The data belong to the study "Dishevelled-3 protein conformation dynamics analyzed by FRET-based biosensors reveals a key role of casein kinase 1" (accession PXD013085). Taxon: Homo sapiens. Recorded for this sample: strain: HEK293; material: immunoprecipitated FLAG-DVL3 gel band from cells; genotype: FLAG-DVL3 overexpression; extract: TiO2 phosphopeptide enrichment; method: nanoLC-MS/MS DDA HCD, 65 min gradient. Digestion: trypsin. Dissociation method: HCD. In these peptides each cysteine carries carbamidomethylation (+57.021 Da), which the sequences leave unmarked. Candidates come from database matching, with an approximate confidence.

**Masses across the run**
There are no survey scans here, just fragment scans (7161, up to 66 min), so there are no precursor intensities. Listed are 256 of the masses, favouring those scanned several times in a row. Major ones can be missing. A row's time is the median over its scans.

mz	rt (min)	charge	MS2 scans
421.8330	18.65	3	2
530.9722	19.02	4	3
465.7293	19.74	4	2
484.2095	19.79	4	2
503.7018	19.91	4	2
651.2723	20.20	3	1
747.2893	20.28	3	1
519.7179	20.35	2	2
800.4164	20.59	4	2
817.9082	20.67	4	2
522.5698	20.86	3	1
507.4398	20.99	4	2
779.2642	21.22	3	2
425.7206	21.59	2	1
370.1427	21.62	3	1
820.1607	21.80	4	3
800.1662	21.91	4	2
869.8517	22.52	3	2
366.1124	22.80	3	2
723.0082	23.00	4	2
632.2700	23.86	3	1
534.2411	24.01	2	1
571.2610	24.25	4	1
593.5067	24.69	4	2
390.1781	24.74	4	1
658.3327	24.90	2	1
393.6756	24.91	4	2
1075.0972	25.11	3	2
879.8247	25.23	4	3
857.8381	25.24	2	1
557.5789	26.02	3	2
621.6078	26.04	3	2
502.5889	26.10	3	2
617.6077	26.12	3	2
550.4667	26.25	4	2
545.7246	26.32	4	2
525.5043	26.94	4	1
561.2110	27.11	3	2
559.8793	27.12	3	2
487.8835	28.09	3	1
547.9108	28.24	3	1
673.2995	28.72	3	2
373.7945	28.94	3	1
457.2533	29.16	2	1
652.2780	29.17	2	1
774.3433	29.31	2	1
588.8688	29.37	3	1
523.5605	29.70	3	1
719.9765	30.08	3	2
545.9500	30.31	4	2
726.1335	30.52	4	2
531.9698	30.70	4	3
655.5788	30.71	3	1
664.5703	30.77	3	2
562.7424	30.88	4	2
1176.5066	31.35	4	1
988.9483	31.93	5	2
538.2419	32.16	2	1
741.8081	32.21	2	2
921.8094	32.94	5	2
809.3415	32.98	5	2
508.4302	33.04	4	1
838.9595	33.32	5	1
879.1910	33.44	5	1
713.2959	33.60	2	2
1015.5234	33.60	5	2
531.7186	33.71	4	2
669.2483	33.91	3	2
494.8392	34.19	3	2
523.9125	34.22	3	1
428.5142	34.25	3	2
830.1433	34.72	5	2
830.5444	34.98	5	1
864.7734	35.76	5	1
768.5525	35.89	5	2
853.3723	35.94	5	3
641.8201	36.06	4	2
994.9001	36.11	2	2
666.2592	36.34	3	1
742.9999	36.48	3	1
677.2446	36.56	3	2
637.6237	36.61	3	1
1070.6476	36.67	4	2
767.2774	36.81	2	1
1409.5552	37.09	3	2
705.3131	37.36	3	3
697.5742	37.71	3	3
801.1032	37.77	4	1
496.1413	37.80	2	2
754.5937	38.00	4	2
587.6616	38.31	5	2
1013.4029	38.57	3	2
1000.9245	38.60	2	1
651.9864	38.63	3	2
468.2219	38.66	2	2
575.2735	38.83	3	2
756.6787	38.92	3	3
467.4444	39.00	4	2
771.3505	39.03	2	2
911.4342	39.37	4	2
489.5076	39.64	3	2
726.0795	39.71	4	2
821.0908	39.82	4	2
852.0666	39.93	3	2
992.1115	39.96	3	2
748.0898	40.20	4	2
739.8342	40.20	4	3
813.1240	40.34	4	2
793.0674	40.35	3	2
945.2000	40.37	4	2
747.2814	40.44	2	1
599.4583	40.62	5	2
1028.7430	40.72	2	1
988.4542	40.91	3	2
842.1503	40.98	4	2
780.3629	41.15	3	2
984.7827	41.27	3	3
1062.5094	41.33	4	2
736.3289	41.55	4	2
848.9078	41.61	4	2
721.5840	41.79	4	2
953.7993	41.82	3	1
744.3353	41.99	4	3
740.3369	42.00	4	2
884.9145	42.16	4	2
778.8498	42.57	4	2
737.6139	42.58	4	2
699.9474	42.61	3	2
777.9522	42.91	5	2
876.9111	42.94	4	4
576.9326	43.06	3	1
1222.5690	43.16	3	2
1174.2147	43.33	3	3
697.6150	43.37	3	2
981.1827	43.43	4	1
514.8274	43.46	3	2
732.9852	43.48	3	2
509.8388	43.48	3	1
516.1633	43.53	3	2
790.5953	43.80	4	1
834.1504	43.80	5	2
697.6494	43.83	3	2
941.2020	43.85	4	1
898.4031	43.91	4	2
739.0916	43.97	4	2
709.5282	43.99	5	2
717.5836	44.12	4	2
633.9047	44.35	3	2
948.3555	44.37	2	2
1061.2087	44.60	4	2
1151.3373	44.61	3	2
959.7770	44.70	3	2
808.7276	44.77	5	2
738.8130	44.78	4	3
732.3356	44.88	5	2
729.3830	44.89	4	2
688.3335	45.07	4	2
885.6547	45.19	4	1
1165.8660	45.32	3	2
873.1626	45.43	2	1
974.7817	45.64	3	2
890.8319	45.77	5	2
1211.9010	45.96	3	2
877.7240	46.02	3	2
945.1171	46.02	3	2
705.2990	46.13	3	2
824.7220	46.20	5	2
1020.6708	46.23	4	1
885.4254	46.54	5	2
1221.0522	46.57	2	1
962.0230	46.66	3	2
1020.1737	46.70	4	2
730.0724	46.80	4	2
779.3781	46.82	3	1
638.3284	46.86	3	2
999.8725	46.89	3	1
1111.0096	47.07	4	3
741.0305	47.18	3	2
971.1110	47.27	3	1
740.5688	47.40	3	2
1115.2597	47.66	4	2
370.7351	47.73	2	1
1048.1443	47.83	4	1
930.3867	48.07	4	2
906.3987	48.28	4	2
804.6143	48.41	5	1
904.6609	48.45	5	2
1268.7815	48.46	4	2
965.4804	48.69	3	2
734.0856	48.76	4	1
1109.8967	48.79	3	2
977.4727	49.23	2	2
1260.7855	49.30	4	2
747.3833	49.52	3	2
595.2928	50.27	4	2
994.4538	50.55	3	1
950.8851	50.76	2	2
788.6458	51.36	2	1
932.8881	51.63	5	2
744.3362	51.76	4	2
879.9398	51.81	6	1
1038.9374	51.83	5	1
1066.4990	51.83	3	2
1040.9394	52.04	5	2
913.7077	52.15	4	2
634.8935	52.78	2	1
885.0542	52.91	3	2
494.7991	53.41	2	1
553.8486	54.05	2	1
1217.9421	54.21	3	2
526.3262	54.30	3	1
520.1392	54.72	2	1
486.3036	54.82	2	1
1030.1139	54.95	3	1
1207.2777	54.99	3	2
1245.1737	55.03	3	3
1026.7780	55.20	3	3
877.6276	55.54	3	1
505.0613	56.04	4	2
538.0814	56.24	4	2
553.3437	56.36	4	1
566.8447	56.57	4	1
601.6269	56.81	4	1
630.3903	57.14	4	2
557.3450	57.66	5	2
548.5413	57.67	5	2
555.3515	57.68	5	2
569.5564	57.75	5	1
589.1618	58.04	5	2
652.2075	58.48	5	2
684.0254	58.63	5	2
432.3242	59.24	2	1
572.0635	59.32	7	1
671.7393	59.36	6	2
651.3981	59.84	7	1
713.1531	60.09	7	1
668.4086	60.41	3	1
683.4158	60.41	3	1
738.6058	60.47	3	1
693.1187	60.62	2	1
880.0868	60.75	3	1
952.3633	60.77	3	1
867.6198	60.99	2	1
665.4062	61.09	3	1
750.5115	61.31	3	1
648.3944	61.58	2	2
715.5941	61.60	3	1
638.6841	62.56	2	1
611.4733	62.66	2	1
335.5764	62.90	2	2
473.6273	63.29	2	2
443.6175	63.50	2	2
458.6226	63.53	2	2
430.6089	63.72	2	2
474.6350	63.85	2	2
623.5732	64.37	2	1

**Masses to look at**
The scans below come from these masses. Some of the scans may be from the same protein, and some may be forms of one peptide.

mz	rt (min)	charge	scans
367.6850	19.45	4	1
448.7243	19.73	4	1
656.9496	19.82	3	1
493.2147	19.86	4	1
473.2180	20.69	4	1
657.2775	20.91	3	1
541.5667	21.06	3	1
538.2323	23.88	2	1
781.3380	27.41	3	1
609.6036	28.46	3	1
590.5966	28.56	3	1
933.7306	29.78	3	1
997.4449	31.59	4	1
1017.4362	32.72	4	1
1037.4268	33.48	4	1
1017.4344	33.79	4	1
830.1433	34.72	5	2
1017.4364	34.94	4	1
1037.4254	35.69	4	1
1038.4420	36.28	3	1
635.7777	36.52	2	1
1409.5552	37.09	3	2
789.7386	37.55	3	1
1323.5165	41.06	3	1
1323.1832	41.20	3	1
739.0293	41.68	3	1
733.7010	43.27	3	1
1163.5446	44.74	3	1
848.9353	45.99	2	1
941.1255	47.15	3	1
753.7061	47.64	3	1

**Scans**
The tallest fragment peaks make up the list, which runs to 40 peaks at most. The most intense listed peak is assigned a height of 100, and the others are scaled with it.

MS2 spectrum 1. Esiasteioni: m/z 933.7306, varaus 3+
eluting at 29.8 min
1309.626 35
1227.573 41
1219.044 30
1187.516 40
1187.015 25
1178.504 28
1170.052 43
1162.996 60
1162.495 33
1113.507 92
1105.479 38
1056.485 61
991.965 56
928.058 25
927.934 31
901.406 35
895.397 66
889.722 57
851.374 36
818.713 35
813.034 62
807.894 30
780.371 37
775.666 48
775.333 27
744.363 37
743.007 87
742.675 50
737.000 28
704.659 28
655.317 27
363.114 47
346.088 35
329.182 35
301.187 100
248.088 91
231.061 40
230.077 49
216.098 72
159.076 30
Fragment assignments:
- y2+ +ND, 248.088
- y3+ +D, 363.114
- b2+ +TG, 159.076
- b3+ +G, 216.098
- b4+ +I, 329.182
- b8+, 744.363
- b13+, 1309.626
- b13++, 655.317
- b16++ +PHA, 807.894
- b22++, 1105.479
- b23++ +N, 1162.495
- b24++ +L, 1219.044
- y2-H2O+, 230.077
- y2-NH3+, 231.061
- y3-NH3+, 346.088
- y23-H3PO4++, 1187.015
- b20-H3PO4++, 927.934
- b21-H3PO4++, 991.965
- b22-H3PO4++, 1056.485
- b23-H3PO4++, 1113.507
- b24-H3PO4++, 1170.052
- b25-H3PO4++, 1227.573
- a4+, 301.187
- prec-NH3+++, 928.058
- b23++ isotope, 1162.996
- y23-H3PO4++ isotope, 1187.516
Peptide matches: {"TGGIGDSRPPSFHPHAGGGS(+79.97)QENLDND": "90%"}
From: Segment polarity protein dishevelled homolog DVL-3 (DVL3, Q92997)

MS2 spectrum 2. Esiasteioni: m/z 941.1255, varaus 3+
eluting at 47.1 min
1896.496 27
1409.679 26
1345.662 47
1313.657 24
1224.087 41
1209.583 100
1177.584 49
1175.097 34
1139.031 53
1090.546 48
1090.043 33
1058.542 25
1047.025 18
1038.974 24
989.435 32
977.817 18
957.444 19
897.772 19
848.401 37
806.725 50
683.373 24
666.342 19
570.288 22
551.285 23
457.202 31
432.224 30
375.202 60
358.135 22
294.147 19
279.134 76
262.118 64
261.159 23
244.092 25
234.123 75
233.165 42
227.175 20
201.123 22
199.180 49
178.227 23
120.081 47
Fragment assignments:
- y2+ +M(+15.99)K, 294.147
- y5+ +GSI, 551.285
- y18++, 989.435
- y19++ +V, 1038.974
- y21++ +SI, 1139.031
- y23++ +GI, 1224.087
- b2+ +NF, 262.118
- b3+ +L, 375.202
- b4+ +G, 432.224
- y12-NH3+, 1209.583
- y18-CH4SO++, 957.444
- y21-H3PO4++, 1090.043
- y23-H3PO4++, 1175.097
- a2+, 234.123
- int(IS), 201.123
- int(FL-CO), 233.165
- int(NE), 244.092
- int(FL), 261.159
- immonium F, 120.081
- y21-H3PO4++ isotope, 1090.546
Peptide matches: {"NFLGISIVGQS(+79.97)NERGDGGIYIGSIM(+15.99)K": "70%", "NFLGISIVGQSNERGDGGIYIGS(+79.97)IM(+15.99)K": "10%", "NFLGISIVGQSNERGDGGIY(+79.97)IGSIM(+15.99)K": "10%"}
From: Segment polarity protein dishevelled homolog DVL-3 (DVL3, Q92997) (or a close relative)

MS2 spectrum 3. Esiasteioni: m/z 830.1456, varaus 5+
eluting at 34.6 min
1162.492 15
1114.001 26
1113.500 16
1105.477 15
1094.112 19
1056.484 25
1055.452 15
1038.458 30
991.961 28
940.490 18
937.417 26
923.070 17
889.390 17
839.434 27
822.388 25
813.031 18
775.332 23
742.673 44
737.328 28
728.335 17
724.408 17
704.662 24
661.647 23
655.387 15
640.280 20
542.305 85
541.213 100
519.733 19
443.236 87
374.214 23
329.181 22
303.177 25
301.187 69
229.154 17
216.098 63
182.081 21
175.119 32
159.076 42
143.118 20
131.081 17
Fragment assignments:
- y1+ +R, 175.119
- y2+ +Q, 303.177
- y3+ +A, 374.214
- y4+ +S(+79.97), 541.213
- y5+ +V, 640.280
- b2+ +TG, 159.076
- b3+ +G, 216.098
- b4+ +I, 329.181
- b22++, 1105.477
- b23++ +N, 1162.492
- b23+++, 775.332
- b24+++ +L, 813.031
- b26+++ +DN, 889.390
- y4-H3PO4+, 443.236
- y5-H3PO4+, 542.305
- y6-H3PO4+, 655.387
- y7-H3PO4+, 822.388
- y8-H3PO4+, 937.417
- y9-H3PO4+, 1038.458
- y9-H3PO4++, 519.733
- b21-H3PO4++, 991.961
- b22-H3PO4++, 1056.484
- b23-H3PO4++, 1113.500
- a2+, 131.081
- a4+, 301.187
- b23-H3PO4++ isotope, 1114.001
Peptide matches: {"TGGIGDSRPPSFHPHAGGGS(+79.97)QENLDNDTETDS(+79.97)LVS(+79.97)AQR": "35%", "TGGIGDS(+79.97)RPPSFHPHAGGGSQENLDNDTETDS(+79.97)LVS(+79.97)AQR": "20%", "TGGIGDSRPPS(+79.97)FHPHAGGGSQENLDNDTETDS(+79.97)LVS(+79.97)AQR": "15%", "anything else": "30%"}
From: Segment polarity protein dishevelled homolog DVL-3 (DVL3, Q92997), if the peptide is right

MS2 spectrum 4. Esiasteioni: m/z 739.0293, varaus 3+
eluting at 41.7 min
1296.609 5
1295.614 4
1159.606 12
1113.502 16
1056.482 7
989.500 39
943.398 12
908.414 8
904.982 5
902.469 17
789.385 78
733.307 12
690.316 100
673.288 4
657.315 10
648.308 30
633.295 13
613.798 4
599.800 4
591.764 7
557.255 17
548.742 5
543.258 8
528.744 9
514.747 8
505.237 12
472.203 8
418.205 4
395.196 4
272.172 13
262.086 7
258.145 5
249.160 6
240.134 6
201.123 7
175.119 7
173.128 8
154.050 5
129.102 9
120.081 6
Fragment assignments:
- y1+ +R, 175.119
- y3+ +NE, 418.205
- y4+ +S, 505.237
- y5+ +Q, 633.295
- y6+ +G, 690.316
- y7+ +V, 789.385
- y7++, 395.196
- y8+ +I, 902.469
- y9+ +S, 989.500
- y11+ +GI, 1159.606
- b2+ +NM(+15.99), 262.086
- b7+, 943.398
- b7++, 472.203
- b8+ +L, 1056.482
- b8++, 528.744
- b9+ +G, 1113.502
- b9++, 557.255
- b10++ +I, 613.798
- b11++ +S, 657.315
- y6-NH3+, 673.288
- b9-NH3++, 548.742
- b11-H2O+, 1295.614
- b11-H2O++, 648.308
- int(IS-CO), 173.128
- int(IS), 201.123
- int(EK-H2O), 240.134
- int(EK), 258.145
- immonium F, 120.081
- b11-H2O+ isotope, 1296.609
Peptide matches: {"NM(+15.99)EKYNFLGISIVGQSNER": "99%"}
From: Segment polarity protein dishevelled homolog DVL-3 (DVL3, Q92997) (or a close relative)

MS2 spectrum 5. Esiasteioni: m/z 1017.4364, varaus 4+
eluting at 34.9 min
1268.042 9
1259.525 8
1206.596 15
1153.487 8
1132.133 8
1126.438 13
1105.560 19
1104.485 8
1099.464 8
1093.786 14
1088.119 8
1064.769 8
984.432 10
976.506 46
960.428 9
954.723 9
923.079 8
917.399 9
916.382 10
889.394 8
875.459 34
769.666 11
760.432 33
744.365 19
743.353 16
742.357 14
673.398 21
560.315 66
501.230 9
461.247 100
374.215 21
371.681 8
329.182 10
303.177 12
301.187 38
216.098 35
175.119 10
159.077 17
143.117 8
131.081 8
Relative to scan 1, the neutral mass is about 1267.55 Da heavier. Shared peaks include that scan's b2+, b3+, b4+ and b8+.
Fragment assignments:
- y1+ +R, 175.119
- y2+ +Q, 303.177
- y3+ +A, 374.215
- y4+ +S, 461.247
- y5+ +V, 560.315
- y6+ +L, 673.398
- y7+ +S, 760.432
- y8+ +D, 875.459
- y9+ +T, 976.506
- y11+ +TE, 1206.596
- b2+ +TG, 159.077
- b3+ +G, 216.098
- b4+ +I, 329.182
- b6+ +GD, 501.230
- b8+ +SR, 744.365
- b30+++, 1064.769
- b23-H3PO4++, 1153.487
- a2+, 131.081
- a4+, 301.187
Peptide matches: {"TGGIGDSRPPS(+79.97)FHPHAGGGS(+79.97)QENLDNDTETDSLVSAQR": "75%", "TGGIGDS(+79.97)RPPS(+79.97)FHPHAGGGSQENLDNDTETDSLVSAQR": "5%", "TGGIGDS(+79.97)RPPSFHPHAGGGS(+79.97)QENLDNDTETDSLVSAQR": "5%"}
From: Segment polarity protein dishevelled homolog DVL-3 (DVL3, Q92997)

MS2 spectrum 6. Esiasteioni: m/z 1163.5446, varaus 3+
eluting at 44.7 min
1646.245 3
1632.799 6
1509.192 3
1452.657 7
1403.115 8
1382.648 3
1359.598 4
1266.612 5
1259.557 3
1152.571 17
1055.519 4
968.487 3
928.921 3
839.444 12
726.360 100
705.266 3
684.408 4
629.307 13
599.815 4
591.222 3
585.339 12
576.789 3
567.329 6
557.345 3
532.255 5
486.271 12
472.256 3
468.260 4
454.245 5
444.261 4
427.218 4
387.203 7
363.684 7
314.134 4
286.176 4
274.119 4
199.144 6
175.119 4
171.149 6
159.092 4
Fragment assignments:
- y1+ +R, 175.119
- y4+ +PME, 532.255
- y5+ +P, 629.307
- y6+ +P, 726.360
- y6++, 363.684
- y7+ +L, 839.444
- y8+ +E, 968.487
- y9+ +S, 1055.519
- y10+ +P, 1152.571
- y10++, 576.789
- y11+ +N, 1266.612
- y16++, 928.921
- y23++, 1259.557
- y25++ +AE, 1359.598
- y26++ +S, 1403.115
- y28++ +LV, 1509.192
- b2+ +VV, 199.144
- b3+ +S, 286.176
- b4+ +W, 472.256
- b5+ +L, 585.339
- b6+ +V, 684.408
- b16+, 1632.799
- b4-H2O+, 454.245
- b5-H2O+, 567.329
- a2+, 171.149
- a4+, 444.261
- a5+, 557.345
- int(SW), 274.119
- int(PSE), 314.134
- int(SWL), 387.203
- int(PSEL), 427.218
- int(VSWL), 486.271
- int(PFCAD), 591.222
- int(PFCADN), 705.266
- immonium W, 159.092
Peptide matches: {"VVSWLVSAEGSHPDPAPFCADNPSELPPPMER": "99%"}
From: Segment polarity protein dishevelled homolog DVL-3 (DVL3, Q92997)

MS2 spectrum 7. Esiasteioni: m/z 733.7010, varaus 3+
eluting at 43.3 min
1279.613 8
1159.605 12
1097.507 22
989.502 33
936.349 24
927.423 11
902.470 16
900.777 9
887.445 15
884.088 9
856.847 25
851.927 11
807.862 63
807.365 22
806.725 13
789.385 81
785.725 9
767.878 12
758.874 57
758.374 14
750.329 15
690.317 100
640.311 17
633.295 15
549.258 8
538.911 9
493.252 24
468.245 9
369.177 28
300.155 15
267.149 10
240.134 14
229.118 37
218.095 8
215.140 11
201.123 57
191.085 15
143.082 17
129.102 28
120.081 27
Against scan 4, this peptide measures about 15.98 Da lighter. Recurring here: scan 4's y5+, y6+, y7+, y8+, y9+ and y11+. Shifted by that mass, divided by the ion's charge: scan 4's b9+ to 1097.507, b9++ to 549.258.
Fragment assignments:
- y5+, 633.295
- y6+ +G, 690.317
- y7+ +V, 789.385
- y8+ +I, 902.470
- y9+ +S, 989.502
- y11+ +GI, 1159.605
- b9+, 1097.507
- b9++, 549.258
- b11-H2O+, 1279.613
- b11-H2O++, 640.311
- a2+, 218.095
- immonium F, 120.081
Peptide matches: {"NMEKYNFLGISIVGQSNER": "90%"}
From: Segment polarity protein dishevelled homolog DVL-3 (DVL3, Q92997) (or a close relative)

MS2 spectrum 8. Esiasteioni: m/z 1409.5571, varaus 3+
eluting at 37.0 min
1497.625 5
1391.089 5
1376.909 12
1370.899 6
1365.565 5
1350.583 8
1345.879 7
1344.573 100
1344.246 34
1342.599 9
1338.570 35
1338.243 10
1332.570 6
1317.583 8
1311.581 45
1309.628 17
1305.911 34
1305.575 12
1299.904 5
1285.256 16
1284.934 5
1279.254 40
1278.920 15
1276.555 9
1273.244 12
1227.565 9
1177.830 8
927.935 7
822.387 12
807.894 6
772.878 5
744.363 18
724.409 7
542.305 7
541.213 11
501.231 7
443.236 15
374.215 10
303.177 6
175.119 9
Fragment assignments:
- y1+ +R, 175.119
- y2+ +Q, 303.177
- y3+ +A, 374.215
- y4+ +S(+79.97), 541.213
- b6+, 501.231
- b8+ +SR, 744.363
- b13+, 1309.628
- b16++ +PHA, 807.894
- b25++, 1276.555
- b27++ +ND, 1391.089
- y4-H3PO4+, 443.236
- y5-H3PO4+, 542.305
- y7-H3PO4+, 822.387
- b20-H3PO4++, 927.935
- b25-H3PO4++, 1227.565
- prec-H3PO4+++, 1376.909
Peptide matches: {"TGGIGDSRPPSFHPHAGGGS(+79.97)QENLDNDT(+79.97)ETDS(+79.97)LVS(+79.97)AQR": "45%", "TGGIGDSRPPSFHPHAGGGS(+79.97)QENLDNDTET(+79.97)DS(+79.97)LVS(+79.97)AQR": "40%", "anything else": "15%"}
From: Segment polarity protein dishevelled homolog DVL-3 (DVL3, Q92997)

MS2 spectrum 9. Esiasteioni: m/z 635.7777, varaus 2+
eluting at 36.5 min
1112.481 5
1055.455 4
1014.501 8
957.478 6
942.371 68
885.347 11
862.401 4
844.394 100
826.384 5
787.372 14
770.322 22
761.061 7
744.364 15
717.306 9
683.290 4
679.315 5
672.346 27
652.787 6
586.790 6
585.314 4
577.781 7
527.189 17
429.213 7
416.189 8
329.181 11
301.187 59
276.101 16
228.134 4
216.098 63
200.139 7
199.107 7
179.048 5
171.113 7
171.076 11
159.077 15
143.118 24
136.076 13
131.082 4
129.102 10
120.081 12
Against scan 1, the neutral mass is about 1528.63 Da lighter. The peaks in common include scan 1's b2+, b3+, b4+ and b8+.
Fragment assignments:
- y4+, 527.189
- y5+ +R, 683.290
- y6+ +S, 770.322
- y7+ +D, 885.347
- y8+ +G, 942.371
- y9+ +I, 1055.455
- y10+ +G, 1112.481
- b2+ +TG, 159.077
- b3+ +G, 216.098
- b4+ +I, 329.181
- b8+, 744.364
- y4-H3PO4+, 429.213
- y5-H3PO4+, 585.314
- y6-H3PO4+, 672.346
- y7-H3PO4+, 787.372
- y8-H3PO4+, 844.394
- y9-H3PO4+, 957.478
- y10-H3PO4+, 1014.501
- a2+, 131.082
- a4+, 301.187
- prec-H3PO4++, 586.790
- int(GI-CO), 143.118
- int(GI), 171.113
- int(GGI), 228.134
- int(GDSR), 416.189
- immonium F, 120.081
Peptide matches: {"TGGIGDSRPPS(+79.97)F": "99%"}
From: Segment polarity protein dishevelled homolog DVL-3 (DVL3, Q92997) (or a close relative)

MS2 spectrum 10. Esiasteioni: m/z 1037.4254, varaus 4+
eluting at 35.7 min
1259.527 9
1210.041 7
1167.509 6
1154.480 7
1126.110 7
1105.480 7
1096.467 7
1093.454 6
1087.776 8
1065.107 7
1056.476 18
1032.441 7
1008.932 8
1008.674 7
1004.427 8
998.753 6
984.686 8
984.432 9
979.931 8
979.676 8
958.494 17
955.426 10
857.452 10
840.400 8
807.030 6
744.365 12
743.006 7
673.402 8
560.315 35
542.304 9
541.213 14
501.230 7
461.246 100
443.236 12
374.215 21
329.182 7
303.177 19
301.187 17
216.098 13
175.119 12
Against scan 1, this peptide measures about 1347.50 Da heavier. The peaks in common include scan 1's b3+, b4+ and b8+.
Fragment assignments:
- y1+ +R, 175.119
- y2+ +Q, 303.177
- y3+ +A, 374.215
- y4+ +S, 461.246
- y5+ +V, 560.315
- y6+ +L, 673.402
- y7+ +S(+79.97), 840.400
- y8+ +D, 955.426
- y9+ +T, 1056.476
- b3+ +TGG, 216.098
- b4+ +I, 329.182
- b6+ +GD, 501.230
- b8+ +SR, 744.365
- b11+ +PPS(+79.97), 1105.480
- y4-H2O+, 443.236
- y5-H2O+, 542.304
- y8-H3PO4+, 857.452
- y9-H3PO4+, 958.494
- y10-H2O+, 1167.509
- b22-H3PO4++, 1096.467
- b24-H3PO4++, 1210.041
- a4+, 301.187
Peptide matches: {"TGGIGDSRPPS(+79.97)FHPHAGGGS(+79.97)QENLDNDTETDS(+79.97)LVSAQR": "60%", "TGGIGDS(+79.97)RPPSFHPHAGGGS(+79.97)QENLDNDTETDS(+79.97)LVSAQR": "5%", "TGGIGDS(+79.97)RPPS(+79.97)FHPHAGGGSQENLDNDTETDS(+79.97)LVSAQR": "5%", "anything else": "30%"}
From: Segment polarity protein dishevelled homolog DVL-3 (DVL3, Q92997), if the peptide is right

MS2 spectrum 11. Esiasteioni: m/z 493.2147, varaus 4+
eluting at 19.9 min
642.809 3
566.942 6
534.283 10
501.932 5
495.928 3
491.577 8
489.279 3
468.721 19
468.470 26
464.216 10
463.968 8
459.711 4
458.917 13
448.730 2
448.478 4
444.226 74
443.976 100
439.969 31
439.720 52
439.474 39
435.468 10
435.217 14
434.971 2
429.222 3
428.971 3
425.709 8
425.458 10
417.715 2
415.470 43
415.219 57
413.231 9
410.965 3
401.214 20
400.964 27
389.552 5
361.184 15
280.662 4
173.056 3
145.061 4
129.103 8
Fragment assignments:
- y3+ +GER, 361.184
- y4+ +K, 489.279
- y5++ +A, 280.662
- b2+ +DG, 173.056
- a2+, 145.061
- prec-H3PO4++++, 468.470
- prec-H3PO4++++ isotope, 468.721
Peptide matches: {"DGPEHAT(+79.97)RLNGT(+79.97)AKGER selected as M+1": "45%", "anything else": "55%"}
From: Segment polarity protein dishevelled homolog DVL-3 (DVL3, Q92997), if the peptide is right

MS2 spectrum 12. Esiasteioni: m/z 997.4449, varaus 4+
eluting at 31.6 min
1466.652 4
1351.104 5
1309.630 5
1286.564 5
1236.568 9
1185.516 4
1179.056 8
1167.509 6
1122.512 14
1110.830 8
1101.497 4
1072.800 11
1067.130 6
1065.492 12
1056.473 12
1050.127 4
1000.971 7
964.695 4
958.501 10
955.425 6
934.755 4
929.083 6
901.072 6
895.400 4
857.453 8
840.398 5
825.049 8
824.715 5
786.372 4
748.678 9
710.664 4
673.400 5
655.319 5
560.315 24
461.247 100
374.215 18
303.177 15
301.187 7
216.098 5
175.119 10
Against scan 1, this peptide measures about 1187.58 Da heavier. The peaks in common include that scan's b3+, b13+ and b13++.
Fragment assignments:
- y1+ +R, 175.119
- y2+ +Q, 303.177
- y3+ +A, 374.215
- y4+ +S, 461.247
- y5+ +V, 560.315
- y6+ +L, 673.400
- y7+ +S(+79.97), 840.398
- y8+ +D, 955.425
- y9+ +T, 1056.473
- y10+ +E, 1185.516
- y11+ +T, 1286.564
- b3+ +TGG, 216.098
- b13+, 1309.630
- b13++, 655.319
- b21++, 1000.971
- b22++ +E, 1065.492
- b22+++, 710.664
- b23++ +N, 1122.512
- b23+++, 748.678
- b24++ +L, 1179.056
- b24+++, 786.372
- b25++ +D, 1236.568
- b25+++, 824.715
- b27++ +ND, 1351.104
- b27+++, 901.072
- b28+++ +T, 934.755
- y8-H3PO4+, 857.453
- y9-H3PO4+, 958.501
- y10-H2O+, 1167.509
- b25+++ isotope, 825.049
Peptide matches: {"TGGIGDSRPPSFHPHAGGGSQENLDNDTETDS(+79.97)LVSAQR": "90%"}
From: Segment polarity protein dishevelled homolog DVL-3 (DVL3, Q92997)

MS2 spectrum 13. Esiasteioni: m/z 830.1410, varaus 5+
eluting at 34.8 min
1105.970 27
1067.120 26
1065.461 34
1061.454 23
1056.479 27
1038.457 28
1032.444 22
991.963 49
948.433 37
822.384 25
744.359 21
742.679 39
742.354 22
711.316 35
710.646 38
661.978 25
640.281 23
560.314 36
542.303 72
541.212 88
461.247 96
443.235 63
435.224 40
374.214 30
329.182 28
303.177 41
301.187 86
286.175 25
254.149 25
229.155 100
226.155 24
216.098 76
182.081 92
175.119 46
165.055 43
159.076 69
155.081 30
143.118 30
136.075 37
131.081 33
Fragment assignments:
- y1+ +R, 175.119
- y2+ +Q, 303.177
- y3+ +A, 374.214
- y4+ +S(+79.97), 541.212
- y5+ +V, 640.281
- b2+ +TG, 159.076
- b3+ +G, 216.098
- b4+ +I, 329.182
- b8+, 744.359
- y4-H3PO4+, 443.235
- y5-H3PO4+, 542.303
- y7-H3PO4+, 822.384
- y9-H3PO4+, 1038.457
- b21-H3PO4++, 991.963
- b21-NH3++, 1032.444
- b22-H3PO4++, 1056.479
- a2+, 131.081
- a4+, 301.187
Peptide matches: {"TGGIGDSRPPS(+79.97)FHPHAGGGSQENLDNDTETDS(+79.97)LVS(+79.97)AQR": "40%", "TGGIGDSRPPSFHPHAGGGS(+79.97)QENLDNDTETDS(+79.97)LVS(+79.97)AQR": "20%", "TGGIGDSRPPS(+79.97)FHPHAGGGSQENLDNDTET(+79.97)DSLVS(+79.97)AQR": "10%", "TGGIGDSRPPSFHPHAGGGS(+79.97)QENLDNDTET(+79.97)DSLVS(+79.97)AQR": "5%", "anything else": "25%"}
From: Segment polarity protein dishevelled homolog DVL-3 (DVL3, Q92997), if the peptide is right

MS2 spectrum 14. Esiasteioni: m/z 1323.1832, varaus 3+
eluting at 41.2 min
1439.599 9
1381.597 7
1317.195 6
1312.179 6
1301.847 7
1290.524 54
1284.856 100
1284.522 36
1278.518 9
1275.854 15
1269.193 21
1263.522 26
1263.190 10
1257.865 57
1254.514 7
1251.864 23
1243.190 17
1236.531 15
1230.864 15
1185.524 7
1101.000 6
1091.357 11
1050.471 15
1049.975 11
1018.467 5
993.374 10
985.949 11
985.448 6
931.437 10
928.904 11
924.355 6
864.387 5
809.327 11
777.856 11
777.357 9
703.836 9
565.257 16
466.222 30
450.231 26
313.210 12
Fragment assignments:
- y4+, 450.231
- y5+ +D, 565.257
- y7+ +ED, 809.327
- y8+ +D, 924.355
- y9+ +S(+79.97), 1091.357
- b2+ +RR, 313.210
- b8+, 931.437
- b8++, 466.222
- b9+ +S, 1018.467
- b13++, 703.836
- b14++ +M(+15.99), 777.357
- b16++ +SS, 864.387
- b17++ +E, 928.904
- b18++ +L, 985.448
- b19++ +E, 1049.975
- b24++, 1381.597
- y9-H3PO4+, 993.374
- b22-H3PO4++, 1185.524
- prec-H3PO4+++, 1290.524
- prec-CH4SO+++, 1301.847
- b14++ isotope, 777.856
- b18++ isotope, 985.949
- b19++ isotope, 1050.471
Peptide matches: {"RREPGGYDSSSTLM(+15.99)SSELETTS(+79.97)FFDS(+79.97)DEDDSTSR": "50%", "RREPGGYDSSSTLM(+15.99)SSELET(+79.97)TSFFDS(+79.97)DEDDSTSR": "20%", "RREPGGYDSSSTLM(+15.99)SSELETT(+79.97)SFFDS(+79.97)DEDDSTSR": "20%"}
From: Segment polarity protein dishevelled homolog DVL-3 (DVL3, Q92997)

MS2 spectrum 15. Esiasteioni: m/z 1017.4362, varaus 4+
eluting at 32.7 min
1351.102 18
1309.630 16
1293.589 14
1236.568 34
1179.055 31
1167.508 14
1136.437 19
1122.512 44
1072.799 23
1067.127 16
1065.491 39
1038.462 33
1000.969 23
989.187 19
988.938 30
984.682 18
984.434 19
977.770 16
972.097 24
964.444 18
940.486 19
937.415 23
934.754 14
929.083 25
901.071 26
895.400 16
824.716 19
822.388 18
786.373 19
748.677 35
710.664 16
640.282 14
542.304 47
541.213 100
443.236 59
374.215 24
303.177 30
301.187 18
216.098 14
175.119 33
Compared with scan 12, the neutral mass is about 79.97 Da heavier. The peaks in common include that scan's b25++, b25+++, b27++, b27+++, b28+++, y1+, y2+ and y3+. Shifted by that mass: that scan's y4+ to 541.213, y5+ to 640.282, y9+ to 1136.437.
Fragment assignments:
- y1+ +R, 175.119
- y2+ +Q, 303.177
- y3+ +A, 374.215
- y4+ +S(+79.97), 541.213
- y5+ +V, 640.282
- y9+, 1136.437
- b3+ +TGG, 216.098
- b13+, 1309.630
- b21++, 1000.969
- b22++ +E, 1065.491
- b22+++, 710.664
- b23++ +N, 1122.512
- b23+++, 748.677
- b24++ +L, 1179.055
- b24+++, 786.373
- b25++ +D, 1236.568
- b25+++, 824.716
- b26++ +N, 1293.589
- b27++ +D, 1351.102
- b27+++, 901.071
- b28+++ +T, 934.754
- b29+++ +E, 977.770
- y4-H3PO4+, 443.236
- y5-H3PO4+, 542.304
- y7-H3PO4+, 822.388
- y8-H3PO4+, 937.415
- y9-H3PO4+, 1038.462
- y10-H3PO4+, 1167.508
Peptide matches: {"TGGIGDSRPPSFHPHAGGGSQENLDNDTETDS(+79.97)LVS(+79.97)AQR": "90%"}
From: Segment polarity protein dishevelled homolog DVL-3 (DVL3, Q92997)

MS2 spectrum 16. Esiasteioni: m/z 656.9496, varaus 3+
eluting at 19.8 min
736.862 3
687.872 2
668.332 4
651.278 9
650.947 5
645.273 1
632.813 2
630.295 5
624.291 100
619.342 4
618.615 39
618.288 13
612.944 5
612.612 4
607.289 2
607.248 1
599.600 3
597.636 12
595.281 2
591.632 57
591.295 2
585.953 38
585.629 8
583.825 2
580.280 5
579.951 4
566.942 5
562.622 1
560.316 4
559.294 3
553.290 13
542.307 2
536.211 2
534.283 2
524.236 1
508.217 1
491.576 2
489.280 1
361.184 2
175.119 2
Fragment assignments:
- y1+ +R, 175.119
- y3+ +GE, 361.184
- y4+ +K, 489.280
- y5+ +A, 560.316
- y10++, 591.295
- y15+++, 599.600
- b5+, 536.211
- b6+ +A, 607.248
- y5-H2O+, 542.307
- y11-H3PO4++, 632.813
- y12-H3PO4++, 668.332
- y13-H3PO4++, 736.862
- a5+, 508.217
- prec-H3PO4+++, 624.291
- prec-H2O+++, 650.947
- prec-NH3+++, 651.278
Peptide matches: {"DGPEHAT(+79.97)RLNGT(+79.97)AKGER": "98%"}
From: Segment polarity protein dishevelled homolog DVL-3 (DVL3, Q92997)

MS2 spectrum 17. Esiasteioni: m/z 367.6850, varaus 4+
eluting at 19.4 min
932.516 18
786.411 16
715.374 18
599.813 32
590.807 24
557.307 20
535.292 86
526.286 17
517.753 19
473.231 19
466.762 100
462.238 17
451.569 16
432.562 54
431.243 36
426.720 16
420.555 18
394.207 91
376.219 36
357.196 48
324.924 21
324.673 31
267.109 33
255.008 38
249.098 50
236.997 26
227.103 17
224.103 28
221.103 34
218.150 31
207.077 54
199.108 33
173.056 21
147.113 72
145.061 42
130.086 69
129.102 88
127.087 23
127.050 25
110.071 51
Fragment assignments:
- y1+ +K, 147.113
- y2+ +A, 218.150
- y4+ +GT, 376.219
- y8++, 431.243
- y9+ +A, 932.516
- y9++, 466.762
- y10++ +H, 535.292
- y10+++, 357.196
- y11++ +E, 599.813
- y12+++ +P, 432.562
- y12++++, 324.673
- y13+++ +G, 451.569
- b2+ +DG, 173.056
- y1-H2O+, 129.102
- y1-NH3+, 130.086
- y5-H2O+, 473.231
- y10-H2O++, 526.286
- y11-H2O++, 590.807
- a2+, 145.061
- int(PE-CO), 199.108
- int(PE), 227.103
- int(EH-H2O), 249.098
- int(EH), 267.109
- immonium H, 110.071
- y12++++ isotope, 324.924
Peptide matches: {"DGPEHATRLN(+0.98)GTAK": "95%"}
From: Segment polarity protein dishevelled homolog DVL-3 (DVL3, Q92997)

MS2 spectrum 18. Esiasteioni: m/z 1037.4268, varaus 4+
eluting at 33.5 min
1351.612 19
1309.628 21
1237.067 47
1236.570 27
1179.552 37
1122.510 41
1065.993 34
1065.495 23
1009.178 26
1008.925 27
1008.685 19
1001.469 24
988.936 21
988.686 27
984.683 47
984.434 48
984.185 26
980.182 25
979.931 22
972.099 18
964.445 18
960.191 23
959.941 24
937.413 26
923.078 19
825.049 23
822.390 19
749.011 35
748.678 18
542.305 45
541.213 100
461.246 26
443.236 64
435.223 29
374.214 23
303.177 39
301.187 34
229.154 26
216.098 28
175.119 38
Against scan 15, the neutral mass is about 79.96 Da heavier. Shared peaks include scan 15's b22++, b23++, b23+++, b25++, y1+, y2+, y3+ and y4+.
Fragment assignments:
- y1+ +R, 175.119
- y2+ +Q, 303.177
- y3+ +A, 374.214
- y4+ +S(+79.97), 541.213
- b3+ +TGG, 216.098
- b13+, 1309.628
- b22++, 1065.495
- b23++ +N, 1122.510
- b23+++, 748.678
- b25++ +LD, 1236.570
- y4-H3PO4+, 443.236
- y5-H3PO4+, 542.305
- y7-H3PO4+, 822.390
- y8-H3PO4+, 937.413
- b23+++ isotope, 749.011
- b22++ isotope, 1065.993
- b25++ isotope, 1237.067
Peptide matches: {"TGGIGDSRPPSFHPHAGGGSQENLDNDT(+79.97)ETDS(+79.97)LVS(+79.97)AQR": "65%", "TGGIGDSRPPSFHPHAGGGSQENLDNDTET(+79.97)DS(+79.97)LVS(+79.97)AQR": "20%", "anything else": "15%"}
From: Segment polarity protein dishevelled homolog DVL-3 (DVL3, Q92997)

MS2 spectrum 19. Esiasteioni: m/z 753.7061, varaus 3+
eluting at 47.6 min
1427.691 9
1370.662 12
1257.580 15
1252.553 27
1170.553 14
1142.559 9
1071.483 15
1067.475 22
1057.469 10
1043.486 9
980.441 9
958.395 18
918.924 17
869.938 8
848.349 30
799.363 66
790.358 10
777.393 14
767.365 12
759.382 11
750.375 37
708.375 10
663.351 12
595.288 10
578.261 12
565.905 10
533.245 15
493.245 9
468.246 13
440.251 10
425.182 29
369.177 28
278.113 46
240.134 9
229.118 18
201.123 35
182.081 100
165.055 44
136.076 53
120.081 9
Fragment assignments:
- y1+ +Y, 182.081
- y9+, 980.441
- y10+ +S, 1067.475
- y12+ +GQ, 1252.553
- b2+ +YN, 278.113
- b3+ +F, 425.182
- b5+ +LG, 595.288
- b6+ +I, 708.375
- y15-H2O++, 767.365
- b5-NH3+, 578.261
- b7-H2O+, 777.393
- int(IS), 201.123
- immonium F, 120.081
- immonium Y, 136.076
Peptide matches: {"YNFLGISIVGQSNERGDGGIY": "90%"}
From: Segment polarity protein dishevelled homolog DVL-3 (DVL3, Q92997) (or a close relative)

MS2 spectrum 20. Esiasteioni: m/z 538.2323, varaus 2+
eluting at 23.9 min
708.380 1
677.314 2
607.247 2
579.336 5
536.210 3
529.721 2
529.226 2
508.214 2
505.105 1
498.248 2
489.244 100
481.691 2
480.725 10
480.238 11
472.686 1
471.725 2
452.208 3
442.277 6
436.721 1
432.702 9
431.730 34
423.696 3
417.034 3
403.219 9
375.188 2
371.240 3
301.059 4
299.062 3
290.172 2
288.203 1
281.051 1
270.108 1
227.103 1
Fragment assignments:
- y2+ +RL, 288.203
- y5+ +HAT(+79.97), 677.314
- y7++ +PE, 452.208
- b3+ +DGP, 270.108
- b5+ +EH, 536.210
- b6+ +A, 607.247
- b8++ +T(+79.97)R, 472.686
- y3-H3PO4+, 371.240
- y4-H3PO4+, 442.277
- y5-H3PO4+, 579.336
- y5-H3PO4++, 290.172
- y6-H3PO4+, 708.380
- y7-H3PO4++, 403.219
- y8-H3PO4++, 431.730
- b8-H3PO4++, 423.696
- a5+, 508.214
- prec-H3PO4++, 489.244
- prec-H2O++, 529.226
- prec-NH3++, 529.721
- int(PE), 227.103
Peptide matches: {"DGPEHAT(+79.97)RL": "99%"}
From: Segment polarity protein dishevelled homolog DVL-3 (DVL3, Q92997)

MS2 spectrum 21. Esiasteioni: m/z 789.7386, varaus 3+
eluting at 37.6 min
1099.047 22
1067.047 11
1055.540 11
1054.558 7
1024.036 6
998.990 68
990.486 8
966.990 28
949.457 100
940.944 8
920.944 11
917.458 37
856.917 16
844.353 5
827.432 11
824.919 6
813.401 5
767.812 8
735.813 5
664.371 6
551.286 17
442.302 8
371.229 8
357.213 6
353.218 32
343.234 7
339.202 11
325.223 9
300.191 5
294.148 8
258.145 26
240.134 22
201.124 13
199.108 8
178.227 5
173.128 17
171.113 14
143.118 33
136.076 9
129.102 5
Fragment assignments:
- y2+ +M(+15.99)K, 294.148
- y5+ +GSI, 551.286
- y6+ +I, 664.371
- y7+ +Y, 827.432
- y10+ +GGI, 1054.558
- y15++, 813.401
- y16++ +S, 856.917
- y17++ +Q, 920.944
- y18++ +G, 949.457
- y19++ +V, 998.990
- y20++ +I, 1055.540
- y21++ +S, 1099.047
- b2+ +GI, 171.113
- b3+ +S, 258.145
- b4+ +I, 371.229
- y1-H2O+, 129.102
- y16-CH4SO++, 824.919
- y18-CH4SO++, 917.458
- y18-NH3++, 940.944
- y19-CH4SO++, 966.990
- y19-NH3++, 990.486
- y21-CH4SO++, 1067.047
- b3-H2O+, 240.134
- b4-H2O+, 353.218
- a2+, 143.118
- a4+, 343.234
- int(IS-CO), 173.128
- int(IS), 201.124
- int(SIV), 300.191
- int(SIVG), 357.213
- immonium Y, 136.076
Peptide matches: {"GISIVGQSNERGDGGIYIGSIM(+15.99)K": "99%"}
From: Segment polarity protein dishevelled homolog DVL-3 (DVL3, Q92997) (or a close relative)

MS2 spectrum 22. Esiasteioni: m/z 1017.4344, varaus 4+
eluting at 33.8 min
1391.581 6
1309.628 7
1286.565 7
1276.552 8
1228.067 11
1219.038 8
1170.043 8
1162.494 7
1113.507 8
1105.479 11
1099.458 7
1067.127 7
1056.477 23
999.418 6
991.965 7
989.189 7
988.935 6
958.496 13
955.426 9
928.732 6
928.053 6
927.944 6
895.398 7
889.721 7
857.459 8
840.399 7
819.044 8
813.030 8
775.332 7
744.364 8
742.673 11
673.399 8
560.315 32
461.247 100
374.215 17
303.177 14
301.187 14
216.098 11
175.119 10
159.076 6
Same precursor as scan 15. A modification may sit on another residue here, which would move the fragments between the two sites. Recurring here: scan 15's b3+, b13+, y1+, y2+ and y3+.
Fragment assignments:
- y1+ +R, 175.119
- y2+ +Q, 303.177
- y3+ +A, 374.215
- y4+ +S, 461.247
- y5+ +V, 560.315
- y6+ +L, 673.399
- y7+ +S(+79.97), 840.399
- y8+ +D, 955.426
- y9+ +T, 1056.477
- y11+ +TE, 1286.565
- b2+ +TG, 159.076
- b3+ +G, 216.098
- b8+, 744.364
- b13+, 1309.628
- b22++, 1105.479
- b23++ +N, 1162.494
- b23+++, 775.332
- b24++ +L, 1219.038
- b24+++, 813.030
- b25++ +D, 1276.552
- y9-H3PO4+, 958.496
- b20-H3PO4++, 927.944
- b21-H3PO4++, 991.965
- b23-H3PO4++, 1113.507
- b24-H3PO4++, 1170.043
Peptide matches: {"TGGIGDSRPPSFHPHAGGGS(+79.97)QENLDNDTETDS(+79.97)LVSAQR": "90%", "TGGIGDSRPPS(+79.97)FHPHAGGGSQENLDNDTETDS(+79.97)LVSAQR": "5%"}
From: Segment polarity protein dishevelled homolog DVL-3 (DVL3, Q92997)

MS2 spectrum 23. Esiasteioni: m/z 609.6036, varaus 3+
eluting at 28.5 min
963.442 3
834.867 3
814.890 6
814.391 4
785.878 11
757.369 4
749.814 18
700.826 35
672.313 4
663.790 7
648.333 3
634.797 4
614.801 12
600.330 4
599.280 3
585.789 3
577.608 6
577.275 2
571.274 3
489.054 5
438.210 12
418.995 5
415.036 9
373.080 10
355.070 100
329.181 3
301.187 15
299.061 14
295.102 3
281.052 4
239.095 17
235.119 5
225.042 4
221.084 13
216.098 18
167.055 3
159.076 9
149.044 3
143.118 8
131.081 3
Relative to scan 9, the neutral mass is about 556.25 Da heavier. Shared peaks include scan 9's b2+, b3+ and b4+.
Fragment assignments:
- y5+, 438.210
- y12++, 663.790
- y14++ +GD, 749.814
- y16++ +GI, 834.867
- b2+ +TG, 159.076
- b3+ +G, 216.098
- b4+ +I, 329.181
- y12-H3PO4++, 614.801
- y13-H3PO4++, 672.313
- y14-H3PO4++, 700.826
- y15-H3PO4++, 757.369
- y16-H3PO4++, 785.878
- y17-H3PO4++, 814.391
- a2+, 131.081
- a4+, 301.187
- y17-H3PO4++ isotope, 814.890
Peptide matches: {"TGGIGDSRPPS(+79.97)FHPHAGG": "55%", "TGGIGDS(+79.97)RPPSFHPHAGG": "35%"}
From: Segment polarity protein dishevelled homolog DVL-3 (DVL3, Q92997)

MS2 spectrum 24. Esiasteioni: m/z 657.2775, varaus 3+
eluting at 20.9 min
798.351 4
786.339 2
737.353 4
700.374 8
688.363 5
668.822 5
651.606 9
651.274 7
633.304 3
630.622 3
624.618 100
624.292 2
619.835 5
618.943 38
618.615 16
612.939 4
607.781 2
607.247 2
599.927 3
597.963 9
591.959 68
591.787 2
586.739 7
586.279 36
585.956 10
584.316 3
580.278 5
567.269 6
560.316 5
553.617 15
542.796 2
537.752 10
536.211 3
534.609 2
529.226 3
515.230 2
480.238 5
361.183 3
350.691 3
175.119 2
Compared with scan 16, the neutral mass is about 0.98 Da heavier. Recurring here: that scan's b5+, b6+, y1+, y3+ and y5+. Shifted by that mass, divided by the ion's charge: that scan's y10++ to 591.787, y15+++ to 599.927.
Fragment assignments:
- y1+ +R, 175.119
- y3+ +GE, 361.183
- y5+ +AK, 560.316
- y7+ +GT(+79.97), 798.351
- y10++ +RLN(+0.98), 591.787
- y13++ +HAT(+79.97), 786.339
- y15+++ +PE, 599.927
- b5+, 536.211
- b6+ +A, 607.247
- b9++ +T(+79.97)RL, 529.226
- b10++ +N(+0.98), 586.739
- y7-H3PO4+, 700.374
- y7-H3PO4++, 350.691
- y10-H3PO4++, 542.796
- y11-H3PO4++, 633.304
- y12-H3PO4++, 668.822
- y13-H3PO4++, 737.353
- b9-H3PO4++, 480.238
- b10-H3PO4++, 537.752
- prec-H3PO4+++, 624.618
- prec-H2O+++, 651.274
- prec-NH3+++, 651.606
Peptide matches: {"DGPEHAT(+79.97)RLN(+0.98)GT(+79.97)AKGER": "75%", "anything else": "25%"}
From: Segment polarity protein dishevelled homolog DVL-3 (DVL3, Q92997), if the peptide is right

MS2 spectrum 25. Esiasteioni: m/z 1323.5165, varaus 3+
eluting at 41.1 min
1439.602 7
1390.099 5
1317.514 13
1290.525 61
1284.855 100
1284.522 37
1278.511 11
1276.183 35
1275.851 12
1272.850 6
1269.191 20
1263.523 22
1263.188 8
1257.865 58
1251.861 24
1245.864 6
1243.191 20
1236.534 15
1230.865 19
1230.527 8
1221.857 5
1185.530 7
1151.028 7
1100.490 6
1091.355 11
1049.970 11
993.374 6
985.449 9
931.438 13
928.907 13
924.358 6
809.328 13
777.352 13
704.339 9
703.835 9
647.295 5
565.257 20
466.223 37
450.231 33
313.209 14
Fragment assignments:
- y4+, 450.231
- y5+ +D, 565.257
- y7+ +ED, 809.328
- y8+ +D, 924.358
- y9+ +S(+79.97), 1091.355
- b2+ +RR, 313.209
- b8+, 931.438
- b8++, 466.223
- b12++, 647.295
- b13++ +L, 703.835
- b14++ +M(+15.99), 777.352
- b17++ +SSE, 928.907
- b18++ +L, 985.449
- b19++ +E, 1049.970
- b20++ +T, 1100.490
- b21++ +T, 1151.028
- y9-H3PO4+, 993.374
- b22-H3PO4++, 1185.530
- b25-H3PO4++, 1390.099
- prec-H3PO4+++, 1290.525
- prec-NH3+++, 1317.514
- b13++ isotope, 704.339
Peptide matches: {"RREPGGYDSSSTLM(+15.99)SSELETTS(+79.97)FFDS(+79.97)DEDDSTSR selected as M+1": "65%", "RREPGGYDSSSTLM(+15.99)SSELETT(+79.97)SFFDS(+79.97)DEDDSTSR selected as M+1": "15%", "RREPGGYDSSSTLM(+15.99)SSELET(+79.97)TSFFDS(+79.97)DEDDSTSR selected as M+1": "5%"}
From: Segment polarity protein dishevelled homolog DVL-3 (DVL3, Q92997)

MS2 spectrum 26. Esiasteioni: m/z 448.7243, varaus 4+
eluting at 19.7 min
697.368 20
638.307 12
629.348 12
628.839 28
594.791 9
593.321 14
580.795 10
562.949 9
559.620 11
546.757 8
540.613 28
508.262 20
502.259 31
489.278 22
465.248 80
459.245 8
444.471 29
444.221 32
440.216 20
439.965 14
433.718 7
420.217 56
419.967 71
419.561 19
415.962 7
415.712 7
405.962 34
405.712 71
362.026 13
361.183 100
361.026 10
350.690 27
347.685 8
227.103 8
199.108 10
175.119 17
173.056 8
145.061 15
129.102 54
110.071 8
Compared with scan 16, this peptide measures about 176.96 Da lighter. The peaks in common include scan 16's y1+, y3+ and y4+. Shifted by that mass, divided by the ion's charge: that scan's y15+++ to 540.613.
Fragment assignments:
- y1+ +R, 175.119
- y3+ +GE, 361.183
- y4+ +K, 489.278
- y11++, 593.321
- y12++ +A, 628.839
- y12+++, 419.561
- y13++ +H, 697.368
- y13+++, 465.248
- y14+++ +E, 508.262
- y15+++ +P, 540.613
- y15++++, 405.712
- y16+++ +G, 559.620
- y16++++, 419.967
- b2+ +DG, 173.056
- y7-H2O++, 350.690
- a2+, 145.061
- prec-H2O++++, 444.221
- prec-NH3++++, 444.471
- int(PE-CO), 199.108
- int(PE), 227.103
- immonium H, 110.071
- y15++++ isotope, 405.962
- y16++++ isotope, 420.217
Peptide matches: {"DGPEHATRLN(-17.03)GTAKGER": "65%", "anything else": "35%"}
From: Segment polarity protein dishevelled homolog DVL-3 (DVL3, Q92997), if the peptide is right

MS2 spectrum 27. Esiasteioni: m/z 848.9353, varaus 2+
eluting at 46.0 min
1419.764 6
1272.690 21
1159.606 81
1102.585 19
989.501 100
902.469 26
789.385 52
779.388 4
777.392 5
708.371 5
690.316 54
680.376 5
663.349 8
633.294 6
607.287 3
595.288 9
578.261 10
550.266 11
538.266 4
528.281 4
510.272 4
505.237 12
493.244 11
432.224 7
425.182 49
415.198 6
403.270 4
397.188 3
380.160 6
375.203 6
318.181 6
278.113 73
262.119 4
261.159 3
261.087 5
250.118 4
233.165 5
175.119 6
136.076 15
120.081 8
Compared with scan 7, the neutral mass is about 502.23 Da lighter. Recurring here: that scan's y5+, y6+, y7+, y8+, y9+ and y11+. Shifted by that mass: scan 7's b9+ to 595.288 (b5+ here).
Fragment assignments:
- y1+ +R, 175.119
- y4+ +SNE, 505.237
- y5+ +Q, 633.294
- y6+ +G, 690.316
- y7+ +V, 789.385
- y8+ +I, 902.469
- y9+ +S, 989.501
- y10+ +I, 1102.585
- y11+ +G, 1159.606
- y12+ +L, 1272.690
- y13+ +F, 1419.764
- b2+ +YN, 278.113
- b3+ +F, 425.182
- b4+ +L, 538.266
- b5+ +G, 595.288
- b6+ +I, 708.371
- b2-NH3+, 261.087
- b5-NH3+, 578.261
- b7-H2O+, 777.392
- a2+, 250.118
- a3+, 397.188
- a4+, 510.272
- a6+, 680.376
- int(FL-CO), 233.165
- int(FL), 261.159
- int(NF), 262.119
- int(FLG), 318.181
- int(NFL), 375.203
- int(NFLG), 432.224
- immonium F, 120.081
- immonium Y, 136.076
Peptide matches: {"YNFLGISIVGQSNER": "99%"}
From: Segment polarity protein dishevelled homolog DVL-3 (DVL3, Q92997) (or a close relative)

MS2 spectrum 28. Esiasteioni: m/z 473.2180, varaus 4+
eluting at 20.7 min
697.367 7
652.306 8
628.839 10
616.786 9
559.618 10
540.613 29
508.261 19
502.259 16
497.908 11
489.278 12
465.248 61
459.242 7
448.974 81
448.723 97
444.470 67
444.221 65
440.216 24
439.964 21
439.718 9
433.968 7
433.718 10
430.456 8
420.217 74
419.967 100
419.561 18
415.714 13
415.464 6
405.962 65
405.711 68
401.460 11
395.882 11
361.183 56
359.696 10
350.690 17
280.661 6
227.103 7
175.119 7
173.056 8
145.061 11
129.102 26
Fragment assignments:
- y1+ +R, 175.119
- y3+ +GE, 361.183
- y4+ +K, 489.278
- y5++ +A, 280.661
- y7++ +GT, 359.696
- y13+++, 497.908
- b2+ +DG, 173.056
- y7-H2O++, 350.690
- y12-H3PO4++, 628.839
- y13-H3PO4++, 697.367
- b12-H3PO4++, 616.786
- b13-H3PO4++, 652.306
- a2+, 145.061
- prec-H3PO4++++, 448.723
- prec-H3PO4++++ isotope, 448.974
Peptide matches: {"DGPEHAT(+79.97)RLN(+0.98)GTAKGER": "45%", "anything else": "55%"}
From: Segment polarity protein dishevelled homolog DVL-3 (DVL3, Q92997), if the peptide is right

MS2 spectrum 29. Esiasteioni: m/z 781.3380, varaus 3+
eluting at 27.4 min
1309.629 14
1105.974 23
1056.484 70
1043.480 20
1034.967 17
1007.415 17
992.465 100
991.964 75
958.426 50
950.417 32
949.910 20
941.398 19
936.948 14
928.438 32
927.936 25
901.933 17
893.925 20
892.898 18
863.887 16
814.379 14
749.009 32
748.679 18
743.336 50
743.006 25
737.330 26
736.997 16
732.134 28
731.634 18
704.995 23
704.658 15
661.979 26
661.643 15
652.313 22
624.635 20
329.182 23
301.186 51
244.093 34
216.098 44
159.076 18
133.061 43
Compared with scan 1, this peptide measures about 457.18 Da lighter. The peaks in common include that scan's b2+, b3+, b4+ and b13+.
Fragment assignments:
- y1+ +N, 133.061
- y19++, 1007.415
- b2+ +TG, 159.076
- b3+ +G, 216.098
- b4+ +I, 329.182
- b13+, 1309.629
- y2-H2O+, 244.093
- y19-H3PO4++, 958.426
- y21-H3PO4++, 1043.480
- b20-H3PO4++, 927.936
- b21-H3PO4++, 991.964
- b22-H3PO4++, 1056.484
- a4+, 301.186
- prec-H3PO4+++, 748.679
- prec-H3PO4+++ isotope, 749.009
- b20-H3PO4++ isotope, 928.438
- b21-H3PO4++ isotope, 992.465
Peptide matches: {"TGGIGDSRPPSFHPHAGGGS(+79.97)QEN": "85%", "anything else": "15%"}
From: Segment polarity protein dishevelled homolog DVL-3 (DVL3, Q92997)

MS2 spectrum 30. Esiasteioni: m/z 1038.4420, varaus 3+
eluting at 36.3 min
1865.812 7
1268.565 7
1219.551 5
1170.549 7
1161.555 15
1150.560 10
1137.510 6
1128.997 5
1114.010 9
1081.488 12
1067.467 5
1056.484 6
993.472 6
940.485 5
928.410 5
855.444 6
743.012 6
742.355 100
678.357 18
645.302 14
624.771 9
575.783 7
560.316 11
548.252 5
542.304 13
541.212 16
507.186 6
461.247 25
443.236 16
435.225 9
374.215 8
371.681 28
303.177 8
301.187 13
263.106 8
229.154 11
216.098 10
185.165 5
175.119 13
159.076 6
Fragment assignments:
- y1+ +R, 175.119
- y4+ +PM(+15.99)E, 548.252
- y5+ +P, 645.302
- y6+ +P, 742.355
- y6++, 371.681
- y7+ +L, 855.444
- y10++ +PS(+79.97)E, 624.771
- b10+, 993.472
- b12+ +PA, 1161.555
- b18+, 1865.812
- y6-CH4SO+, 678.357
- y10-H3PO4+, 1150.560
- y10-H3PO4++, 575.783
- b22-H3PO4++, 1137.510
- a2+, 185.165
- int(SA), 159.076
- int(PS(+79.97)EL), 507.186
Peptide matches: {"LVSAEGSHPDPAPFCADNPS(+79.97)ELPPPM(+15.99)ER": "85%", "anything else": "15%"}
From: Segment polarity protein dishevelled homolog DVL-3 (DVL3, Q92997)

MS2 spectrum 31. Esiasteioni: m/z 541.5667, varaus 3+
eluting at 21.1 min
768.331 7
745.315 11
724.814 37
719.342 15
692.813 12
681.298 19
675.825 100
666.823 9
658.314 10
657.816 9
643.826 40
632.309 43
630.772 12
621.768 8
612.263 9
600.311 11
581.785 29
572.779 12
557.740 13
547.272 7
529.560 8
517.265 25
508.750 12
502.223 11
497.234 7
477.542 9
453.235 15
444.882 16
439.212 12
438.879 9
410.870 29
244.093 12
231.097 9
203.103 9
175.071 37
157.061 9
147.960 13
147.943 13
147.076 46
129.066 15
Fragment assignments:
- y8++, 502.223
- y10++ +EQ, 630.772
- y11++ +T, 681.298
- y12++ +S, 724.814
- y13++ +S, 768.331
- b2+ +SS, 175.071
- y8-H3PO4++, 453.235
- y9-H3PO4++, 517.265
- y9-NH3++, 557.740
- y10-H3PO4++, 581.785
- y10-H2O++, 621.768
- y11-H3PO4++, 632.309
- y12-H3PO4++, 675.825
- y12-CH4SO++, 692.813
- y13-H3PO4++, 719.342
- b2-H2O+, 157.061
- b3-H2O+, 244.093
- a2+, 147.076
- int(TE-CO), 203.103
- int(TE), 231.097
Peptide matches: {"SSSTEQS(+79.97)SASRLM(+15.99)R": "40%", "SSSTEQSS(+79.97)ASRLM(+15.99)R": "25%", "SSSTEQSSAS(+79.97)RLM(+15.99)R": "20%"}
From: Segment polarity protein dishevelled homolog DVL-3 (DVL3, Q92997)

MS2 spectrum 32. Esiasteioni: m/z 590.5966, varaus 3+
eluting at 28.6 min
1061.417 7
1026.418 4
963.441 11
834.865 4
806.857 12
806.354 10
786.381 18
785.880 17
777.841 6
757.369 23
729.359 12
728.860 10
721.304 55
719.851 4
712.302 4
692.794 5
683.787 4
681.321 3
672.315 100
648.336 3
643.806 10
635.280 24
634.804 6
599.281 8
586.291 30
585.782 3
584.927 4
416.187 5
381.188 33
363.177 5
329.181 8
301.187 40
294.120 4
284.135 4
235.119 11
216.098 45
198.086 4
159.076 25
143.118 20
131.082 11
Against scan 9, the neutral mass is about 499.23 Da heavier. Recurring here: that scan's b2+, b3+ and b4+. Shifted by that mass: scan 9's y4+ to 1026.418 (y9+ here).
Fragment assignments:
- y3+ +HAG, 284.135
- y4+ +P, 381.188
- y9+, 1026.418
- y11++ +SR, 635.280
- y12++ +D, 692.794
- y13++ +G, 721.304
- y14++ +I, 777.841
- y15++ +G, 806.354
- y16++ +G, 834.865
- b2+ +TG, 159.076
- b3+ +G, 216.098
- b4+ +I, 329.181
- y4-H2O+, 363.177
- y11-H3PO4++, 586.291
- y12-H3PO4++, 643.806
- y12-H2O++, 683.787
- y13-H3PO4++, 672.315
- y13-H2O++, 712.302
- y14-H3PO4++, 728.860
- y15-H3PO4++, 757.369
- y16-H3PO4++, 785.880
- b3-H2O+, 198.086
- a2+, 131.082
- a4+, 301.187
- prec-NH3+++, 584.927
- int(HP), 235.119
- int(GDSR), 416.187
- y14-H3PO4++ isotope, 729.359
- y16-H3PO4++ isotope, 786.381
- y15++ isotope, 806.857
Peptide matches: {"TGGIGDSRPPS(+79.97)FHPHAG": "90%", "TGGIGDS(+79.97)RPPSFHPHAG": "5%"}
From: Segment polarity protein dishevelled homolog DVL-3 (DVL3, Q92997)

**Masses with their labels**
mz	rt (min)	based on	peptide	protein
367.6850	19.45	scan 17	DGPEHATRLN(+0.98)GTAK	DVL3
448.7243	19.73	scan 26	DGPEHATRLN(-17.03)GTAKGER (uncertain)	DVL3, if the peptide is right
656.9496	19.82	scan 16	DGPEHAT(+79.97)RLNGT(+79.97)AKGER	DVL3
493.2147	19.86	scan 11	DGPEHAT(+79.97)RLNGT(+79.97)AKGER selected as M+1 (only a guess)	DVL3, if the peptide is right
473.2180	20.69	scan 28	DGPEHAT(+79.97)RLN(+0.98)GTAKGER (only a guess)	DVL3, if the peptide is right
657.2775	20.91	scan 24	DGPEHAT(+79.97)RLN(+0.98)GT(+79.97)AKGER (uncertain)	DVL3, if the peptide is right
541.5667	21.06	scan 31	SSSTEQS(+79.97)SASRLM(+15.99)R (site uncertain)	DVL3
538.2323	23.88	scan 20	DGPEHAT(+79.97)RL	DVL3
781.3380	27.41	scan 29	TGGIGDSRPPSFHPHAGGGS(+79.97)QEN	DVL3
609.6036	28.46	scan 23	TGGIGDSRPPS(+79.97)FHPHAGG (site uncertain)	DVL3
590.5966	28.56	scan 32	TGGIGDSRPPS(+79.97)FHPHAG (site uncertain)	DVL3
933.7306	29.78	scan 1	TGGIGDSRPPSFHPHAGGGS(+79.97)QENLDND	DVL3
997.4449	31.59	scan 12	TGGIGDSRPPSFHPHAGGGSQENLDNDTETDS(+79.97)LVSAQR	DVL3
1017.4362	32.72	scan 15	TGGIGDSRPPSFHPHAGGGSQENLDNDTETDS(+79.97)LVS(+79.97)AQR	DVL3
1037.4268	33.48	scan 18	TGGIGDSRPPSFHPHAGGGSQENLDNDT(+79.97)ETDS(+79.97)LVS(+79.97)AQR (site uncertain)	DVL3
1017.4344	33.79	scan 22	TGGIGDSRPPSFHPHAGGGS(+79.97)QENLDNDTETDS(+79.97)LVSAQR (site uncertain)	DVL3
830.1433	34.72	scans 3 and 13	TGGIGDSRPPS(+79.97)FHPHAGGGSQENLDNDTETDS(+79.97)LVS(+79.97)AQR (only a guess)	DVL3, if the peptide is right
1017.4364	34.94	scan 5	TGGIGDSRPPS(+79.97)FHPHAGGGS(+79.97)QENLDNDTETDSLVSAQR (site uncertain)	DVL3
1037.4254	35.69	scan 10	TGGIGDSRPPS(+79.97)FHPHAGGGS(+79.97)QENLDNDTETDS(+79.97)LVSAQR (uncertain)	DVL3, if the peptide is right
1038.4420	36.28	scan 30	LVSAEGSHPDPAPFCADNPS(+79.97)ELPPPM(+15.99)ER	DVL3
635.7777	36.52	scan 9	TGGIGDSRPPS(+79.97)F	DVL3 (or a close relative)
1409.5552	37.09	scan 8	TGGIGDSRPPSFHPHAGGGS(+79.97)QENLDNDT(+79.97)ETDS(+79.97)LVS(+79.97)AQR (site uncertain)	DVL3
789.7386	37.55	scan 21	GISIVGQSNERGDGGIYIGSIM(+15.99)K	DVL3 (or a close relative)
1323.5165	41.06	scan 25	RREPGGYDSSSTLM(+15.99)SSELETTS(+79.97)FFDS(+79.97)DEDDSTSR selected as M+1 (site uncertain)	DVL3
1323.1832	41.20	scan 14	RREPGGYDSSSTLM(+15.99)SSELETTS(+79.97)FFDS(+79.97)DEDDSTSR (site uncertain)	DVL3
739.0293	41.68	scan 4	NM(+15.99)EKYNFLGISIVGQSNER	DVL3 (or a close relative)
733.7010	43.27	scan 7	NMEKYNFLGISIVGQSNER	DVL3 (or a close relative)
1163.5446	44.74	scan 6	VVSWLVSAEGSHPDPAPFCADNPSELPPPMER	DVL3
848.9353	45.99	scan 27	YNFLGISIVGQSNER	DVL3 (or a close relative)
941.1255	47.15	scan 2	NFLGISIVGQS(+79.97)NERGDGGIYIGSIM(+15.99)K (site uncertain)	DVL3 (or a close relative)
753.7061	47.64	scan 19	YNFLGISIVGQSNERGDGGIY	DVL3 (or a close relative)

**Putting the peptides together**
- Scans 1, 2, 4, 5, 6, 7, 8, 9, 12, 14, 15, 16, 17, 18, 19, 20, 21, 22, 23, 25, 27, 29, 30, 31 and 32: 18 peptides of Segment polarity protein dishevelled homolog DVL-3 (DVL3, Q92997). These scans cover residues 74-143, 150-200, 202-215 and 253-283 of its 716 residues. 6 of the peptides could also come from a close relative. Scans 3, 10, 11, 13, 24, 26 and 28 may belong here too.